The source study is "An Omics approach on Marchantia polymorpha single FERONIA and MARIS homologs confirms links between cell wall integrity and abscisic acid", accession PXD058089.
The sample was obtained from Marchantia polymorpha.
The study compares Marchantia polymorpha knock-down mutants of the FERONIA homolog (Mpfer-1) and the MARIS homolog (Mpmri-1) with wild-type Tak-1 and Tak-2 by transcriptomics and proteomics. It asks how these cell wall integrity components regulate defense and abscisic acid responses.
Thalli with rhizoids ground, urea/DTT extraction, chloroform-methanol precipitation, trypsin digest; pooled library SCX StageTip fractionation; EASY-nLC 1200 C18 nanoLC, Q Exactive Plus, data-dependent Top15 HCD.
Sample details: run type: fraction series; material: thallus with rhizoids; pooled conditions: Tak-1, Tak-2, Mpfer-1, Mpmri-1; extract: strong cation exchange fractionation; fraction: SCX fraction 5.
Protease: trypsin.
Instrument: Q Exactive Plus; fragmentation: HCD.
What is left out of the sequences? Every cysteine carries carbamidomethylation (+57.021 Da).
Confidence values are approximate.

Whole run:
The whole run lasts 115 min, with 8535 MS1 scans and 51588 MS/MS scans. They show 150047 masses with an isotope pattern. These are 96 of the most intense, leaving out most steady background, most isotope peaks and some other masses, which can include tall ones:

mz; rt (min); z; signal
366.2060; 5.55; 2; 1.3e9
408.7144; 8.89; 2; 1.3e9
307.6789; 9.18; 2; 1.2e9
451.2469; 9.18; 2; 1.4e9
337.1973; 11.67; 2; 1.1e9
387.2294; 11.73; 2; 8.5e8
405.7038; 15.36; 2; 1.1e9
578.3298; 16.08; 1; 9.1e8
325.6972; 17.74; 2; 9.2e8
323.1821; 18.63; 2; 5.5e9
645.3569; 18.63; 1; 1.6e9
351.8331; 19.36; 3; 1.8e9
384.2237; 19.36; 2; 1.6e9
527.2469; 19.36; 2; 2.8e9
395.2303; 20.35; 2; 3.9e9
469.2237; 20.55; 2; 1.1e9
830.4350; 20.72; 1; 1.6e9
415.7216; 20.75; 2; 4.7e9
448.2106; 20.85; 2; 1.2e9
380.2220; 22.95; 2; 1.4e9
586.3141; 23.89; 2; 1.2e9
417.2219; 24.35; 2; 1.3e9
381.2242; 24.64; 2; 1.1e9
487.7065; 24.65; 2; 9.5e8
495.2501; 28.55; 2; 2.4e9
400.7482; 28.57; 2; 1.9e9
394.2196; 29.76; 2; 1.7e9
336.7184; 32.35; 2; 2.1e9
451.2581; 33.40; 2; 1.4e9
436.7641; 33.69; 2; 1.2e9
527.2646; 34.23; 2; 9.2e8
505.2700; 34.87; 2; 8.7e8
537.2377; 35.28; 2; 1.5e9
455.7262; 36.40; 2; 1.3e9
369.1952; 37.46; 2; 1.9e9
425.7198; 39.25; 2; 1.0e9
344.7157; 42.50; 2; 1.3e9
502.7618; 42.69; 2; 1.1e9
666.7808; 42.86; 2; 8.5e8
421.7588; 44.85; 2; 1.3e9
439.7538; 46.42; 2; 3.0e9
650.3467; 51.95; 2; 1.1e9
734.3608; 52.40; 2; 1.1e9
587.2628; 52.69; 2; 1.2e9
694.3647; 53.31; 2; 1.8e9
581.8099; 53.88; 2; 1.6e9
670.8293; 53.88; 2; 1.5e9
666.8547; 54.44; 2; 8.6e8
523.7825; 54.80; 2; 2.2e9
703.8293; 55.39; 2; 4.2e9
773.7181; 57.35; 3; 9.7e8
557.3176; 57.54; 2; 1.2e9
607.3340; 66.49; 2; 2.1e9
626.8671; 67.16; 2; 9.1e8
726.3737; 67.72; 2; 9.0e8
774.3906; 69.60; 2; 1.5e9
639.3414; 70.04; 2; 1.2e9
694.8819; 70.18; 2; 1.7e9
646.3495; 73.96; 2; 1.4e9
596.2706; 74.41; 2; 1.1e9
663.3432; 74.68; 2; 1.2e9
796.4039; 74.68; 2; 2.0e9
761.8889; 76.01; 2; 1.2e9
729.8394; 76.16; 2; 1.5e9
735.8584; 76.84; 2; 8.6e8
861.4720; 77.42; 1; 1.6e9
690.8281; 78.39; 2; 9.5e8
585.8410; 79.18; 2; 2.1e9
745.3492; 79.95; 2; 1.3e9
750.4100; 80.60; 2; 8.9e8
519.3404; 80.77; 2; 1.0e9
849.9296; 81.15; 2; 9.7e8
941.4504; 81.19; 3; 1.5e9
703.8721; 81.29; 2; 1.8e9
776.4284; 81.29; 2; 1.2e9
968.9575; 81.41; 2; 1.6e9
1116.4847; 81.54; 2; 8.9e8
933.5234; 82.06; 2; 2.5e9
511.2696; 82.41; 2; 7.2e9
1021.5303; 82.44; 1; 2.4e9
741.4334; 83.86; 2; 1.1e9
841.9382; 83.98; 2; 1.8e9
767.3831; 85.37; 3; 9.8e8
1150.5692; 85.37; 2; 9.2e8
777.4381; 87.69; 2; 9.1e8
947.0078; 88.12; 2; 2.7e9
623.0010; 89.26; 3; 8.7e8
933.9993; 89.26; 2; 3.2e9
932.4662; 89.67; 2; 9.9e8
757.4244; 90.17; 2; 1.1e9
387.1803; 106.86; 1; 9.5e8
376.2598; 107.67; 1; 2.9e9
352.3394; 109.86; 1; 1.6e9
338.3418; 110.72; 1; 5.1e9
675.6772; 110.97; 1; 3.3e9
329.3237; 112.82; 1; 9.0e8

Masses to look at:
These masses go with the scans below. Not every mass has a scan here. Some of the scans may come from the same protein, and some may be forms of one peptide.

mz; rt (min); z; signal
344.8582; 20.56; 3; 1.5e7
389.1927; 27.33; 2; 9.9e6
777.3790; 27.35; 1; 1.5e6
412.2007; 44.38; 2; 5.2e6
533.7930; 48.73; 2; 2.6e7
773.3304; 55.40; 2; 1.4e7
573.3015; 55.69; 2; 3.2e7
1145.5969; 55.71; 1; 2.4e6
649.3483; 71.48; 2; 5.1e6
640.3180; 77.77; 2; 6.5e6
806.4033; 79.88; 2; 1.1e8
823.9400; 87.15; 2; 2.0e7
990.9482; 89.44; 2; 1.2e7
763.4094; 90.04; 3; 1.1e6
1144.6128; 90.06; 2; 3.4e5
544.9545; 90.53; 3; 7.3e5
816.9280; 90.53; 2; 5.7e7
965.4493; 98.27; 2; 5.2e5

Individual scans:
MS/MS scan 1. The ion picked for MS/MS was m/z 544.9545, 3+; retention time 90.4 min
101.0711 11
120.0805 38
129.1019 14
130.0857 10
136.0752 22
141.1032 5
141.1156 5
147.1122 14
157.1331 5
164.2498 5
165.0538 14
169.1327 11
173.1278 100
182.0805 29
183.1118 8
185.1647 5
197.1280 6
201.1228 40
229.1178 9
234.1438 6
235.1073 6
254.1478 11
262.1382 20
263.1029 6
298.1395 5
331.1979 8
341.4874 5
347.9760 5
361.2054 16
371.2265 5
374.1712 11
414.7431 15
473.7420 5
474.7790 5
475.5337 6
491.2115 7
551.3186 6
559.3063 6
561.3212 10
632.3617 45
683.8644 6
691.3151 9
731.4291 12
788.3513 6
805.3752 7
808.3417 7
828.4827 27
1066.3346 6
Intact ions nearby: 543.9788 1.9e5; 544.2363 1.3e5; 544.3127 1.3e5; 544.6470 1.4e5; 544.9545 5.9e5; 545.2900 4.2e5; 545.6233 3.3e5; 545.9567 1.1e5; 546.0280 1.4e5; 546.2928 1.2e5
Likeliest peptide: TVLDFDNPVASLVDK - 99%
Source protein: Lipoxygenase (AXG93_223s1240, A0A176W5H8)
Peak identities: 120.0805 immonium F; 129.1019 y1-H2O; 130.0857 y1-NH3; 147.1122 y1; 169.1327 int(PV-CO); 173.1278 a2; 183.1118 b2-H2O; 197.1280 int(PV); 201.1228 b2; 229.1178 int(LD); 235.1073 int(DF-CO); 262.1382 y2; 263.1029 int(DF); 361.2054 y3; 371.2265 int(VASL); 414.7431 y8 2+; 491.2115 int(LDFD); 561.3212 y5; 632.3617 y6; 731.4291 y7; 788.3513 b7-NH3; 805.3752 b7; 828.4827 y8

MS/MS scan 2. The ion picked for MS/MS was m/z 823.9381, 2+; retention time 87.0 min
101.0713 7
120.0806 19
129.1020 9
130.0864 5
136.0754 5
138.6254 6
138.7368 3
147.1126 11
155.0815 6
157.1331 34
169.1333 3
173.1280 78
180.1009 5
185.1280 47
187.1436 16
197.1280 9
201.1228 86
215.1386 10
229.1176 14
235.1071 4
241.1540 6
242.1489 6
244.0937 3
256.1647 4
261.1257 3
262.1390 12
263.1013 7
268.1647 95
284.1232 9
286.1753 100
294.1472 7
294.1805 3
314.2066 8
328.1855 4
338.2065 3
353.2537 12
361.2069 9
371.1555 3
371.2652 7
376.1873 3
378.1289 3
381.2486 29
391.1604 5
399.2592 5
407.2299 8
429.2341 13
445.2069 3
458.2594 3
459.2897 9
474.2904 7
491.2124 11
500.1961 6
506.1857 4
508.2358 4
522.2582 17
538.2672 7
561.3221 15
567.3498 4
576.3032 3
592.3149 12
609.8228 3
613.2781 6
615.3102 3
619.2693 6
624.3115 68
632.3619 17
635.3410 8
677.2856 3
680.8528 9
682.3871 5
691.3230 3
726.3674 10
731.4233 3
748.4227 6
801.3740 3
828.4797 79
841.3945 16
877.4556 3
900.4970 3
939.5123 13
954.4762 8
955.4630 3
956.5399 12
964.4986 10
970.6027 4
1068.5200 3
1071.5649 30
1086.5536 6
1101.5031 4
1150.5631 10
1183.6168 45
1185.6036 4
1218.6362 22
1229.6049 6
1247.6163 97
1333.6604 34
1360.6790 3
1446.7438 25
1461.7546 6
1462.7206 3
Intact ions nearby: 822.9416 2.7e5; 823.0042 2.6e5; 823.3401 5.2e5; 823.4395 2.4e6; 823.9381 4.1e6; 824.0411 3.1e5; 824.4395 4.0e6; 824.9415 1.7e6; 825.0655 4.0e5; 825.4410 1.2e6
Likeliest peptide: TVLDFDQPVASLVDK - 99%
Source protein: a variant or close relative of Lipoxygenase (AXG93_223s1240, A0A176W5H8)
Peak identities: 101.0713 immonium Q; 120.0806 immonium F; 129.1020 y1-H2O; 130.0864 y1-NH3; 147.1126 y1; 173.1280 a2; 201.1228 b2; 262.1390 y2; 268.1647 int(PVA); 314.2066 b3; 328.1855 int(VLD); 361.2069 y3; 376.1873 int(LDF); 378.1289 int(DFD); 391.1604 int(FDQ); 429.2341 b4; 474.2904 y4; 491.2124 int(LDFD); 506.1857 int(DFDQ); 561.3221 y5; 567.3498 int(PVASLV); 576.3032 b5; 609.8228 y11 2+; 632.3619 y6; 691.3230 b6; 731.4233 y7; 801.3740 b7-H2O; 828.4797 y8; 939.5123 y9-NH3; 956.5399 y9; 1071.5649 y10; 1086.5536 b10; 1218.6362 y11; 1333.6604 y12; 1446.7438 y13

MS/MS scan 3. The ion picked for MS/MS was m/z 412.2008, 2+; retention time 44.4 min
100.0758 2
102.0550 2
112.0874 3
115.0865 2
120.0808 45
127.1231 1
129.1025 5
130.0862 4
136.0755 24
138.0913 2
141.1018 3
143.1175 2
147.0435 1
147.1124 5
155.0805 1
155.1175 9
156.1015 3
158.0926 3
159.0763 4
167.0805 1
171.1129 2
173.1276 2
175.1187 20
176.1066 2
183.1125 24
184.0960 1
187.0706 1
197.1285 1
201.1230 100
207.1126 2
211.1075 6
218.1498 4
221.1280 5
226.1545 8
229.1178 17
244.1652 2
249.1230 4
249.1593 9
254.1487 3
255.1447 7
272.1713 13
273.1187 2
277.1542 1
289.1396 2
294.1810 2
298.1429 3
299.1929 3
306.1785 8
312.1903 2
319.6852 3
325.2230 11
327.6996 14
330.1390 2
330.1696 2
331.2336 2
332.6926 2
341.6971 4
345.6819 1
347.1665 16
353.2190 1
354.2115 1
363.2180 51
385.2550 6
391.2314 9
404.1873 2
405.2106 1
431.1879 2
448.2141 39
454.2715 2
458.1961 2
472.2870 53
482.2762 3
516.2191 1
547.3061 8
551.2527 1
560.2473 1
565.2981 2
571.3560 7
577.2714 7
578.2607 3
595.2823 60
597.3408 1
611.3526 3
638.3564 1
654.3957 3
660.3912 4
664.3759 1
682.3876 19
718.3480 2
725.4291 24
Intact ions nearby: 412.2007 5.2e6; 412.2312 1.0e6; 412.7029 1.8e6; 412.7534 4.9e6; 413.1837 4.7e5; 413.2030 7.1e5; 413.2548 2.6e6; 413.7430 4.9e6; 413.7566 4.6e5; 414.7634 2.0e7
Likeliest peptide: DLFTGDR - 55%
Source protein: Lipoxygenase (AXG93_223s1240, A0A176W5H8), if the peptide is right
Peak identities: 112.0874 immonium R-NH3; 120.0808 immonium F; 158.0926 y1-NH3; 159.0763 int(TG); 175.1187 y1; 201.1230 a2; 211.1075 b2-H2O; 221.1280 int(FT-CO); 229.1178 b2; 249.1230 int(FT); 273.1187 y2-NH3; 289.1396 y5-H2O 2+; 298.1429 y5 2+; 330.1390 y3-NH3; 345.6819 y6-H2O 2+; 347.1665 y3; 431.1879 y4-NH3; 448.2141 y4; 577.2714 y5-H2O; 578.2607 y5-NH3; 595.2823 y5

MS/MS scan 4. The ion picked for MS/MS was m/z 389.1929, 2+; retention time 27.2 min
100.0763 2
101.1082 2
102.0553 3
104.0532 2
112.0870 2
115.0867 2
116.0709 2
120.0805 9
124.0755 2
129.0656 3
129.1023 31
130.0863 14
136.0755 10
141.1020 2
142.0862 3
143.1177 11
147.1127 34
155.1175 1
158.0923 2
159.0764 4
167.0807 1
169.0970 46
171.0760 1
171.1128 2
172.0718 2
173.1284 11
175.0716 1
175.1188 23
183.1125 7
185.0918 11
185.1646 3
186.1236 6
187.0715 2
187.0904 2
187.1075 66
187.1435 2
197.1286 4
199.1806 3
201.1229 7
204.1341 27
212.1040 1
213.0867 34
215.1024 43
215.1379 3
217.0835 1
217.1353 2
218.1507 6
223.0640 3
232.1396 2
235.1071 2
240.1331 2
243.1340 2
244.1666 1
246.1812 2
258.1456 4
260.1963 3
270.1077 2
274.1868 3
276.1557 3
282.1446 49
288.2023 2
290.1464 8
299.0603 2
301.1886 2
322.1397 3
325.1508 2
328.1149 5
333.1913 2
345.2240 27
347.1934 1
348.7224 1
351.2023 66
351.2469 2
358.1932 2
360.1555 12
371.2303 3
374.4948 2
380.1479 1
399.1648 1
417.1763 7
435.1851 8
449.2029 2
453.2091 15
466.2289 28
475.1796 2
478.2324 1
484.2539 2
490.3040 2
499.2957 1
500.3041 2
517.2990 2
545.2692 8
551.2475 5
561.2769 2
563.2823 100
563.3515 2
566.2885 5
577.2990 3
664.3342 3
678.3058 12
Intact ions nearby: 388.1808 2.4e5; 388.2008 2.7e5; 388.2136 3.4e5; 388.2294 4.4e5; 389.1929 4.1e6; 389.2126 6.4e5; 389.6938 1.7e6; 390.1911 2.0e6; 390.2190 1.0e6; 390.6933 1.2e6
Likeliest peptide: VDPDFGK - 99%
Source protein: Lipoxygenase (AXG93_223s1240, A0A176W5H8)
Peak identities: 101.1082 immonium K; 120.0805 immonium F; 129.1023 y1-H2O; 130.0863 y1-NH3; 147.1127 y1; 185.0918 int(DP-CO); 186.1236 y2-H2O; 187.1075 a2; 204.1341 y2; 213.0867 int(DP); 215.1024 b2; 282.1446 y5 2+; 328.1149 int(DPD); 333.1913 y3-H2O; 351.2023 y3; 360.1555 int(PDF); 417.1763 int(PDFG); 449.2029 y4-NH3; 466.2289 y4; 475.1796 int(DPDF); 545.2692 y5-H2O; 563.2823 y5; 678.3058 y6

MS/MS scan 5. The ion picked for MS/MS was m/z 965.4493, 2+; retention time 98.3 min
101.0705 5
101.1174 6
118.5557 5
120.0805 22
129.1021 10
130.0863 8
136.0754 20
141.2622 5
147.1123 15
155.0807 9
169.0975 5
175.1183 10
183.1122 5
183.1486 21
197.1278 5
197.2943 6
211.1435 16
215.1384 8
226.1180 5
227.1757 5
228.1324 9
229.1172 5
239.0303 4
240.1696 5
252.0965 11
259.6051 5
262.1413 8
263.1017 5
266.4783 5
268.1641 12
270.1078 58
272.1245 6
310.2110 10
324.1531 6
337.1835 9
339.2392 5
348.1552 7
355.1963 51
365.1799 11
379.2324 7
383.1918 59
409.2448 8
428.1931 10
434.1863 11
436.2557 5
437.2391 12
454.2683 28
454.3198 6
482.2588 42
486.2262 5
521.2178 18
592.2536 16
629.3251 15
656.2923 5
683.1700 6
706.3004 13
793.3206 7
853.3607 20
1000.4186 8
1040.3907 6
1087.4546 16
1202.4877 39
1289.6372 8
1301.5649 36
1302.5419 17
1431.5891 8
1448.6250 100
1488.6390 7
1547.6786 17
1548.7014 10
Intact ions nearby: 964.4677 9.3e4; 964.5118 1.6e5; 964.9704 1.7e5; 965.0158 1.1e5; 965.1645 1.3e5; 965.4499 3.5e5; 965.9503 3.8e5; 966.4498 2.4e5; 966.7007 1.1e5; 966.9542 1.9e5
Likeliest peptide: DGPLVFVDSFFNASGDDK - 99%
Source protein: a variant or close relative of Lipoxygenase (AXG93_223s1240, A0A176W5H8)
Peak identities: 120.0805 immonium F; 129.1021 y1-H2O; 130.0863 y1-NH3; 147.1123 y1; 155.0807 int(GP); 183.1486 int(PL-CO); 211.1435 int(PL); 252.0965 b3-H2O; 262.1413 y2; 268.1641 int(GPL); 270.1078 b3; 310.2110 int(PLV); 355.1963 a4; 365.1799 b4-H2O; 383.1918 b4; 434.1863 y4; 482.2588 b5; 521.2178 y5; 592.2536 y6; 629.3251 b6; 706.3004 y7; 853.3607 y8; 1000.4186 y9; 1087.4546 y10; 1202.4877 y11; 1301.5649 y12; 1431.5891 y13-NH3; 1448.6250 y13; 1547.6786 y14

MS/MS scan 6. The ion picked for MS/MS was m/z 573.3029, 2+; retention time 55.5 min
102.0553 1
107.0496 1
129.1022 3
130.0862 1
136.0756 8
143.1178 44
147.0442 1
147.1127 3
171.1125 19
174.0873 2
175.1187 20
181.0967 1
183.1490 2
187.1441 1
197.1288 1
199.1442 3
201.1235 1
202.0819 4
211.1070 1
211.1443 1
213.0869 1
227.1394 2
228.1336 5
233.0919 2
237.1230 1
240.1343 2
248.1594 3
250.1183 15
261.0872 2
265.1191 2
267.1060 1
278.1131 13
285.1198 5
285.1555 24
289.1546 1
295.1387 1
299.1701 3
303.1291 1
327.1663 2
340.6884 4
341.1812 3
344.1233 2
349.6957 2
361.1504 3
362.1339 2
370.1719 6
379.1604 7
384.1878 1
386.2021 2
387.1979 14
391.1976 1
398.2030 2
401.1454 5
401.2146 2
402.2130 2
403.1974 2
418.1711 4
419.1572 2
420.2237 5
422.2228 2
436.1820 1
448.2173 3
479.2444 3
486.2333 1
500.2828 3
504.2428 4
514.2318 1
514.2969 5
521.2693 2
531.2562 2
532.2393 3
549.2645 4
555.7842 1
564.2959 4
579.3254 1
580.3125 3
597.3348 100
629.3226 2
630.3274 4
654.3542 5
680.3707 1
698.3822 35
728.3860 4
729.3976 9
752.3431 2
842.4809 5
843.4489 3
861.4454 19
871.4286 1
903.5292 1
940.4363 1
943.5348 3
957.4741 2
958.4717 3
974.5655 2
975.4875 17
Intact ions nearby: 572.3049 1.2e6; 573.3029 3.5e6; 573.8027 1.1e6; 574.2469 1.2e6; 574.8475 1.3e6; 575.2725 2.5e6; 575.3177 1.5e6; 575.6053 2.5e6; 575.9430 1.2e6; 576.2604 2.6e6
Likeliest peptide: GINYTPLPDR - 99%
Source protein: Lipoxygenase (AXG93_223s1240, A0A176W5H8)
Peak identities: 136.0756 immonium Y; 143.1178 a2; 171.1125 b2; 175.1187 y1; 183.1490 int(PL-CO); 211.1443 int(PL); 213.0869 int(PD); 228.1336 int(IN); 237.1230 int(YT-CO); 250.1183 int(NY-CO); 265.1191 int(YT); 278.1131 int(NY); 285.1555 b3; 299.1701 y5 2+; 340.6884 y6-H2O 2+; 341.1812 y6-NH3 2+; 349.6957 y6 2+; 361.1504 int(NYT-H2O); 370.1719 y3-NH3; 379.1604 int(NYT); 387.1979 y3; 391.1976 int(INY); 420.2237 a4; 422.2228 y7-H2O 2+; 448.2173 b4; 479.2444 y8-H2O 2+; 500.2828 y4; 521.2693 a5; 531.2562 b5-H2O; 532.2393 b5-NH3; 549.2645 b5; 564.2959 p-H2O 2+; 579.3254 y5-H2O; 580.3125 y5-NH3; 597.3348 y5; 680.3707 y6-H2O; 698.3822 y6; 861.4454 y7; 957.4741 y8-H2O; 975.4875 y8

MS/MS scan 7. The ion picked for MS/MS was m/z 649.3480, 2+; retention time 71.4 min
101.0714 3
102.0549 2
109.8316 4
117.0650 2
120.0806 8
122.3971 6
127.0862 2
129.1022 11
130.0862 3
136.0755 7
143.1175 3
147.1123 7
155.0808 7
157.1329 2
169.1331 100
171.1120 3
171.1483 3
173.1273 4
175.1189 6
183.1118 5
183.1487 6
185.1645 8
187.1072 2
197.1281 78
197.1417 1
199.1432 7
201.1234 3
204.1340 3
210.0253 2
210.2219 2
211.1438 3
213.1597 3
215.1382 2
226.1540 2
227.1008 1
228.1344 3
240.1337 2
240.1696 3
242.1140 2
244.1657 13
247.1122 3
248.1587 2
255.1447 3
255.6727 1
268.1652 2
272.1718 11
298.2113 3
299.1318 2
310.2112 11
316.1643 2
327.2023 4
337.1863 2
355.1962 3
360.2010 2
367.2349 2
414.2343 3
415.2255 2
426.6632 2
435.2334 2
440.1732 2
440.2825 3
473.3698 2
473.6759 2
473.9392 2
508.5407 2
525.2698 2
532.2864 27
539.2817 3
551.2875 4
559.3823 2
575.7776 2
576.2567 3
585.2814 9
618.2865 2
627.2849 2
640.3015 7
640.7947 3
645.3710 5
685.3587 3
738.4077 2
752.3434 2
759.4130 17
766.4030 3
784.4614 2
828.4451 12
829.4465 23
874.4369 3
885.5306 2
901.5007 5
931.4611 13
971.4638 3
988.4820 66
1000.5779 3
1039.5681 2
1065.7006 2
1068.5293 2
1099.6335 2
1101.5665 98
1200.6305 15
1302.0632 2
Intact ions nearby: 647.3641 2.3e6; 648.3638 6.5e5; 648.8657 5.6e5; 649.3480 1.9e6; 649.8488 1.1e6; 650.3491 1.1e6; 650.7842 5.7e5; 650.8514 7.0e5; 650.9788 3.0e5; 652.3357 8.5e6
Likeliest peptide: PVLGGDNLPYPR - 99%
Source protein: Lipoxygenase (AXG93_223s1240, A0A176W5H8)
Peak identities: 136.0755 immonium Y; 143.1175 int(LG-CO); 169.1331 a2; 171.1120 int(LG); 175.1189 y1; 183.1487 int(LP-CO); 185.1645 int(VL-CO); 197.1281 b2; 211.1438 int(LP); 213.1597 int(VL); 228.1344 int(NL); 255.1447 y2-NH3; 272.1718 y2; 310.2112 b3; 327.2023 int(VLGG); 367.2349 b4; 435.2334 y3; 532.2864 y4; 539.2817 b6; 551.2875 y10 2+; 645.3710 y5; 738.4077 a8; 759.4130 y6; 766.4030 b8; 874.4369 y7; 931.4611 y8; 971.4638 y9-NH3; 988.4820 y9; 1101.5665 y10; 1200.6305 y11

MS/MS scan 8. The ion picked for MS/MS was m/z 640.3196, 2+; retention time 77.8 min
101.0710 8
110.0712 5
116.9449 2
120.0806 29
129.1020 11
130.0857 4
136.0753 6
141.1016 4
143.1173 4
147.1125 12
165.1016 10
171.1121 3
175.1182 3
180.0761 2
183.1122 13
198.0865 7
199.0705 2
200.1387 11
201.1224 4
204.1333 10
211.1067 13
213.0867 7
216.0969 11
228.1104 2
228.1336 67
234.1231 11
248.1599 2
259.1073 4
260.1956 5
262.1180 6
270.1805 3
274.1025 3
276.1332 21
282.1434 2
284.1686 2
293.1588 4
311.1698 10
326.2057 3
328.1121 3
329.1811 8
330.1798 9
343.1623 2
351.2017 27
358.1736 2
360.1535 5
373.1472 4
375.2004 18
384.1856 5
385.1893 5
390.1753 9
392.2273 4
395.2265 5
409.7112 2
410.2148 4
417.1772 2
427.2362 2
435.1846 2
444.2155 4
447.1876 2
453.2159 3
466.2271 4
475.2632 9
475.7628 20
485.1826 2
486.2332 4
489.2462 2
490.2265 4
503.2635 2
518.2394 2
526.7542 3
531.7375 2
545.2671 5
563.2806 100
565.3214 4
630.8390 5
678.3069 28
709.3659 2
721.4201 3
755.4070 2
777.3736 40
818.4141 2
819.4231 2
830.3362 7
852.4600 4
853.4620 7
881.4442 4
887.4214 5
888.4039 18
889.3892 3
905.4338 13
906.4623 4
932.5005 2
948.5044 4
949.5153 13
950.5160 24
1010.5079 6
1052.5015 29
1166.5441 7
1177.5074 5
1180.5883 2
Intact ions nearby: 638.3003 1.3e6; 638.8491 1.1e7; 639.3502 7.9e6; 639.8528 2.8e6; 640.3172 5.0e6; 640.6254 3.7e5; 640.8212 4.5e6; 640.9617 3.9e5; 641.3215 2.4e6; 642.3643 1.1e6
Relative to scan 4, the neutral mass is about 502.25 Da heavier. Recurring here: scan 4's y1, y2, y3, y4, y5, y5 2+ and y6.
Likeliest peptide: INFQVDPDFGK - 99%
Source protein: Lipoxygenase (AXG93_223s1240, A0A176W5H8)
Peak identities: 101.0710 immonium Q; 120.0806 immonium F; 129.1020 y1-H2O; 130.0857 y1-NH3; 147.1125 y1; 200.1387 a2; 204.1333 y2; 211.1067 b2-NH3; 213.0867 int(DP); 228.1336 b2; 234.1231 int(NF-CO); 262.1180 int(NF); 276.1332 int(FQ); 282.1434 y5 2+; 328.1121 int(DPD); 343.1623 int(QVD); 351.2017 y3; 358.1736 b3-NH3; 360.1535 int(PDF); 375.2004 b3; 390.1753 int(NFQ); 417.1772 int(PDFG); 444.2155 y8-H2O 2+; 453.2159 y8 2+; 466.2271 y4; 475.2632 a4; 486.2332 b4-NH3; 489.2462 int(NFQV); 490.2265 int(FQVD); 503.2635 b4; 518.2394 y9-NH3 2+; 526.7542 y9 2+; 545.2671 y5-H2O; 563.2806 y5; 678.3069 y6; 777.3736 y7; 887.4214 y8-H2O; 888.4039 y8-NH3; 905.4338 y8; 1052.5015 y9; 1166.5441 y10

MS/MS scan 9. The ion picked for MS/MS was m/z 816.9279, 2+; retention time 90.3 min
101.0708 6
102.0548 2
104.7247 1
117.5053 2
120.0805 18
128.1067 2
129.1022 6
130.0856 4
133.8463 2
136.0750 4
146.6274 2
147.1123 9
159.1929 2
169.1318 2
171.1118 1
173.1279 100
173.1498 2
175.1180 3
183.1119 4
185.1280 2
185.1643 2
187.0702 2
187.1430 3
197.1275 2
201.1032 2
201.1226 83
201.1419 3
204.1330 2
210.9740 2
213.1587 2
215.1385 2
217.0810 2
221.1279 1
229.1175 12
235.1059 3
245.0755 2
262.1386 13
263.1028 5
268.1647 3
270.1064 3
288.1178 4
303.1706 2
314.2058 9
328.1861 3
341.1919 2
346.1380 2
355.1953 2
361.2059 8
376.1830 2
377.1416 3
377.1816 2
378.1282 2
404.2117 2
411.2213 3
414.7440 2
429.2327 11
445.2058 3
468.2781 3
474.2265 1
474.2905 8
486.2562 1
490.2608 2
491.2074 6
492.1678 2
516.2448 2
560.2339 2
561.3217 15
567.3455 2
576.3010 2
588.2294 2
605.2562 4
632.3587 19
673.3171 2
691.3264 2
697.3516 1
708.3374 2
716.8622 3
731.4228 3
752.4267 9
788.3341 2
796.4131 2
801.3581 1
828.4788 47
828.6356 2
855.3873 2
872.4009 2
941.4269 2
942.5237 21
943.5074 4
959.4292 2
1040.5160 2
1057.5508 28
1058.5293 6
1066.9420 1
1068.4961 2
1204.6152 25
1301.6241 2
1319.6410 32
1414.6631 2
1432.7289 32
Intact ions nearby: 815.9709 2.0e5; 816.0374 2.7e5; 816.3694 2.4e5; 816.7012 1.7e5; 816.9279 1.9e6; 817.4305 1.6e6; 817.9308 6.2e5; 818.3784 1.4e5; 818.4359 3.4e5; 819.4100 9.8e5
Same neutral mass as scan 1, at another charge and at about the same time. The peaks in common include that scan's y1, y2, y3, y5, y6, y7, y8 and y8 2+.
Likeliest peptide: TVLDFDNPVASLVDK - 99%
Source protein: Lipoxygenase (AXG93_223s1240, A0A176W5H8)
Peak identities: 120.0805 immonium F; 129.1022 y1-H2O; 130.0856 y1-NH3; 147.1123 y1; 169.1318 int(PV-CO); 171.1118 int(VA); 173.1279 a2; 183.1119 b2-H2O; 185.1643 int(VL-CO); 197.1275 int(PV); 201.1226 b2; 213.1587 int(VL); 229.1175 int(LD); 235.1059 int(DF-CO); 262.1386 y2; 263.1028 int(DF); 268.1647 int(PVA); 314.2058 b3; 328.1861 int(VLD); 355.1953 int(PVAS); 361.2059 y3; 376.1830 int(LDF); 377.1416 int(FDN); 378.1282 int(DFD); 411.2213 b4-H2O; 414.7440 y8 2+; 429.2327 b4; 468.2781 int(PVASL); 474.2905 y4; 492.1678 int(DFDN); 561.3217 y5; 567.3455 int(PVASLV); 576.3010 b5; 632.3587 y6; 673.3171 b6-H2O; 691.3264 b6; 716.8622 y13 2+; 731.4228 y7; 828.4788 y8; 942.5237 y9; 1040.5160 y10-NH3; 1057.5508 y10; 1204.6152 y11; 1301.6241 y12-H2O; 1319.6410 y12; 1432.7289 y13

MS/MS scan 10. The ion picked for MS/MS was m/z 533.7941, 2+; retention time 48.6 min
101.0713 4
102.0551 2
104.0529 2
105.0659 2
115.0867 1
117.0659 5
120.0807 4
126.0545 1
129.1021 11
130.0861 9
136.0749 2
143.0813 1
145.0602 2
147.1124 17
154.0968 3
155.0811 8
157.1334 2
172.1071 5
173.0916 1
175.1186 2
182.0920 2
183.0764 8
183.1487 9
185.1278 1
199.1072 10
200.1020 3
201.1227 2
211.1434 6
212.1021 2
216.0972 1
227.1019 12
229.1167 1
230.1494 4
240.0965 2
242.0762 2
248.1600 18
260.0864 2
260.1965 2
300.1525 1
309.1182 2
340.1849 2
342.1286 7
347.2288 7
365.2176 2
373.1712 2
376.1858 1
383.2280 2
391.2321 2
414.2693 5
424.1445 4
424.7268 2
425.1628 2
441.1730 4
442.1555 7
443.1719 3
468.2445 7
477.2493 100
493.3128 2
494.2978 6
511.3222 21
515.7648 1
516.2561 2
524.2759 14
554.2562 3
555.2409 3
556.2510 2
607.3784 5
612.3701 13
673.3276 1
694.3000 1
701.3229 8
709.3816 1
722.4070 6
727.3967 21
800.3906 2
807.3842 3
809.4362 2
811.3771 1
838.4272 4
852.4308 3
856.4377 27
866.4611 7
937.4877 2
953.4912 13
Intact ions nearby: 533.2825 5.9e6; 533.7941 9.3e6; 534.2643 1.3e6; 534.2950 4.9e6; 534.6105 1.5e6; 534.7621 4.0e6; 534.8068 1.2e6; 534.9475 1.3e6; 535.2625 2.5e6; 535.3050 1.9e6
Likeliest peptide: LPEDTPPGLK - 99%
Source protein: Lipoxygenase (AXG93_223s1240, A0A176W5H8)
Peak identities: 102.0551 immonium E; 129.1021 y1-H2O; 130.0861 y1-NH3; 147.1124 y1; 155.0811 int(PG); 183.1487 a2; 199.1072 int(TP); 211.1434 b2; 227.1019 int(PE); 260.1965 y2; 340.1849 b3; 342.1286 int(PED); 365.2176 int(PPGL); 414.2693 y4; 468.2445 y9-H2O 2+; 477.2493 y9 2+; 494.2978 y5-NH3; 511.3222 y5; 612.3701 y6; 709.3816 y7-H2O; 727.3967 y7; 807.3842 b8; 838.4272 y8-H2O; 856.4377 y8; 953.4912 y9

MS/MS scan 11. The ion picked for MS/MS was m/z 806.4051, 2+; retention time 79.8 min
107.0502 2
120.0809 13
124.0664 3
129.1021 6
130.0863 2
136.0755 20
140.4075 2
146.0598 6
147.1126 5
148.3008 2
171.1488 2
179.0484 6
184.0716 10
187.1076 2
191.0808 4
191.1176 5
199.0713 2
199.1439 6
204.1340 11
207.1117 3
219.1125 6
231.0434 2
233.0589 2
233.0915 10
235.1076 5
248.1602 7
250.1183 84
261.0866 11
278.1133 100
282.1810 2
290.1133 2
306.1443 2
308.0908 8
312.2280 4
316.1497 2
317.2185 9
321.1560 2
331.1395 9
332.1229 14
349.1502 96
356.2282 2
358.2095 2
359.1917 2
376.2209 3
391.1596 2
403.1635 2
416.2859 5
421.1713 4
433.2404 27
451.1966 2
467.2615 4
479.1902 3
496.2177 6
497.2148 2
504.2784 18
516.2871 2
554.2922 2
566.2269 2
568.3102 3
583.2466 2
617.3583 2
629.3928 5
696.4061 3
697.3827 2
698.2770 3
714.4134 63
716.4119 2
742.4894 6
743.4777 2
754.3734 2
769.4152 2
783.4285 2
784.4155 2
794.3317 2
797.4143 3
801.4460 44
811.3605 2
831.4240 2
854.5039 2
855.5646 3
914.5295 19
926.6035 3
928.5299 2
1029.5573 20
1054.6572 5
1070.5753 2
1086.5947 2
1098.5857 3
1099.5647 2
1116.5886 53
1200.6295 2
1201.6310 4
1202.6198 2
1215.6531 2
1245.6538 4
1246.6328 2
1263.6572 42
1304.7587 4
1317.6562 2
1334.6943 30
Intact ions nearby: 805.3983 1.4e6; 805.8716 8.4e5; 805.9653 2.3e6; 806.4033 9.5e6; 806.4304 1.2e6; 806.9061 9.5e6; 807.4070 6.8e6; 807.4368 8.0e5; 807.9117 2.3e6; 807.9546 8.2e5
Likeliest peptide: NYAFSDISPLAGQTK - 50%; alternatively NYAFSDLSPLAGQTK - 50%
Leucine and isoleucine cannot be told apart here.
Source protein: a variant or close relative of Lipoxygenase (AXG93_223s1240, A0A176W5H8)
Peak identities (best match): 120.0809 immonium F; 129.1021 y1-H2O; 130.0863 y1-NH3; 136.0755 immonium Y; 147.1126 y1; 191.1176 int(AF-CO); 207.1117 int(YA-CO); 219.1125 int(AF); 235.1076 int(YA); 248.1602 y2; 250.1183 a2; 261.0866 b2-NH3; 278.1133 b2; 282.1810 int(PLA); 306.1443 int(AFS); 316.1497 int(SDI); 321.1560 a3; 331.1395 b3-H2O; 332.1229 b3-NH3; 349.1502 b3; 358.2095 y3-H2O; 359.1917 y3-NH3; 376.2209 y3; 421.1713 int(AFSD); 433.2404 y4; 467.2615 int(PLAGQ); 479.1902 b4-NH3; 496.2177 b4; 504.2784 y5; 566.2269 b5-NH3; 568.3102 int(PLAGQT); 583.2466 b5; 617.3583 y6; 696.4061 y7-H2O; 697.3827 y7-NH3; 698.2770 b6; 714.4134 y7; 783.4285 y8-H2O; 784.4155 y8-NH3; 794.3317 b7-NH3; 801.4460 y8; 811.3605 b7; 914.5295 y9; 1029.5573 y10; 1098.5857 y11-H2O; 1099.5647 y11-NH3; 1116.5886 y11; 1245.6538 y12-H2O; 1246.6328 y12-NH3; 1263.6572 y12; 1317.6562 y13-NH3; 1334.6943 y13

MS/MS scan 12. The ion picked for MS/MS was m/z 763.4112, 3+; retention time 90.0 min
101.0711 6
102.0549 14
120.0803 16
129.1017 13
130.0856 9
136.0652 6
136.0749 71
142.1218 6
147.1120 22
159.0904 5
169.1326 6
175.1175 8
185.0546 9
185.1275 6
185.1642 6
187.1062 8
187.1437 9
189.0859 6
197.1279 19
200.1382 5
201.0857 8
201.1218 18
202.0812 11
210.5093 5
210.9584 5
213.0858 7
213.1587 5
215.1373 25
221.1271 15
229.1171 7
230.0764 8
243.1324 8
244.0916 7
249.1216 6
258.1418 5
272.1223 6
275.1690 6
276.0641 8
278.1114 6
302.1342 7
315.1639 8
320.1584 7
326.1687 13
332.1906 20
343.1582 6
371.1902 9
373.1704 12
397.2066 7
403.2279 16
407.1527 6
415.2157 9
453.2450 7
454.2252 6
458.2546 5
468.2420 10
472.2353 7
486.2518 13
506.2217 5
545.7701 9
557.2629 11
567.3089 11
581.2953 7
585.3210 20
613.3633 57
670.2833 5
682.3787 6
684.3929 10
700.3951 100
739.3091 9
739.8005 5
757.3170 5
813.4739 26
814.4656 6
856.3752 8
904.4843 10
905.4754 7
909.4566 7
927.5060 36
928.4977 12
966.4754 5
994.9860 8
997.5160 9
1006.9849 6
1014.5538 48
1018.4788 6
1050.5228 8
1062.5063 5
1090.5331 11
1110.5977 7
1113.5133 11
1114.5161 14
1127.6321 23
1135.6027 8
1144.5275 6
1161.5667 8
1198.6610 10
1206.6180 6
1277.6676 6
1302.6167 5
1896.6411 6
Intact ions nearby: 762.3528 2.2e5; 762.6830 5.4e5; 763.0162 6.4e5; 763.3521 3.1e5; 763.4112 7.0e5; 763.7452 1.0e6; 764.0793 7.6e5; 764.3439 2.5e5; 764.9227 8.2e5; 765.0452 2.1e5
Likeliest peptide: LTEAAVVENYALSNISPLAGQK - 99%
Source protein: Lipoxygenase (AXG93_223s1240, A0A176W5H8)
Peak identities: 101.0711 immonium Q; 102.0549 immonium E; 129.1017 y1-H2O; 130.0856 y1-NH3; 136.0749 immonium Y; 147.1120 y1; 185.1275 int(AL); 187.1437 a2; 197.1279 b2-H2O; 201.0857 int(EA); 201.1218 int(LS); 202.0812 int(SN); 215.1373 b2; 229.1171 int(VE); 244.0916 int(EN); 258.1418 y2-NH3; 272.1223 int(EAA); 275.1690 y2; 278.1114 int(NY); 302.1342 int(TEA); 315.1639 y3-NH3; 326.1687 b3-H2O; 332.1906 y3; 343.1582 int(VEN); 371.1902 int(EAAV); 373.1704 int(TEAA); 397.2066 b4-H2O; 403.2279 y4; 407.1527 int(ENY); 415.2157 b4; 458.2546 a5; 468.2420 b5-H2O; 486.2518 b5; 506.2217 int(VENY); 567.3089 b6-H2O; 585.3210 b6; 613.3633 y6; 682.3787 y7-H2O; 684.3929 b7; 700.3951 y7; 813.4739 y8; 909.4566 b9-H2O; 928.4977 y18-H2O 2+; 997.5160 y10-NH3; 1014.5538 y10; 1090.5331 b10; 1110.5977 y11-NH3; 1127.6321 y11; 1161.5667 b11; 1198.6610 y12
Probably co-isolated: CDPPSLSVETSPEELM(ox)GFFK [z=3] - 276.0641 b2; 670.2833 b6; 757.3170 b7; 856.3752 b8; 1113.5133 y9

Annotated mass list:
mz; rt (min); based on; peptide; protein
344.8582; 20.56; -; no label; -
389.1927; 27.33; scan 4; VDPDFGK; Lipoxygenase (A0A176W5H8)
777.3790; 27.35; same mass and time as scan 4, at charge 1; VDPDFGK; Lipoxygenase (A0A176W5H8)
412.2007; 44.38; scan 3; DLFTGDR (uncertain); Lipoxygenase (A0A176W5H8), if the peptide is right
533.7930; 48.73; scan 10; LPEDTPPGLK; Lipoxygenase (A0A176W5H8)
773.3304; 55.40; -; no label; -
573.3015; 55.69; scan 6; GINYTPLPDR; Lipoxygenase (A0A176W5H8)
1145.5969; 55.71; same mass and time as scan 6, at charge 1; GINYTPLPDR; Lipoxygenase (A0A176W5H8)
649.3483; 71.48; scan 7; PVLGGDNLPYPR; Lipoxygenase (A0A176W5H8)
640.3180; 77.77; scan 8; INFQVDPDFGK; Lipoxygenase (A0A176W5H8)
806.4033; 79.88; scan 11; NYAFSDISPLAGQTK (I or L uncertain); a variant or close relative of Lipoxygenase (A0A176W5H8)
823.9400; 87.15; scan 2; TVLDFDQPVASLVDK; a variant or close relative of Lipoxygenase (A0A176W5H8)
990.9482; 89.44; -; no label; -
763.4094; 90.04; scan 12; LTEAAVVENYALSNISPLAGQK; Lipoxygenase (A0A176W5H8)
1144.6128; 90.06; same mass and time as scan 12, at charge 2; LTEAAVVENYALSNISPLAGQK; Lipoxygenase (A0A176W5H8)
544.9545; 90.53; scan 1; TVLDFDNPVASLVDK; Lipoxygenase (A0A176W5H8)
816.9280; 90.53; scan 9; TVLDFDNPVASLVDK; Lipoxygenase (A0A176W5H8)
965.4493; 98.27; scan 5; DGPLVFVDSFFNASGDDK; a variant or close relative of Lipoxygenase (A0A176W5H8)

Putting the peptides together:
- Scans 1, 2, 4, 5, 6, 7, 8, 9, 10, 11 and 12: 10 peptides of Lipoxygenase (AXG93_223s1240, A0A176W5H8) or of its close relatives. Scan 3 may belong here too.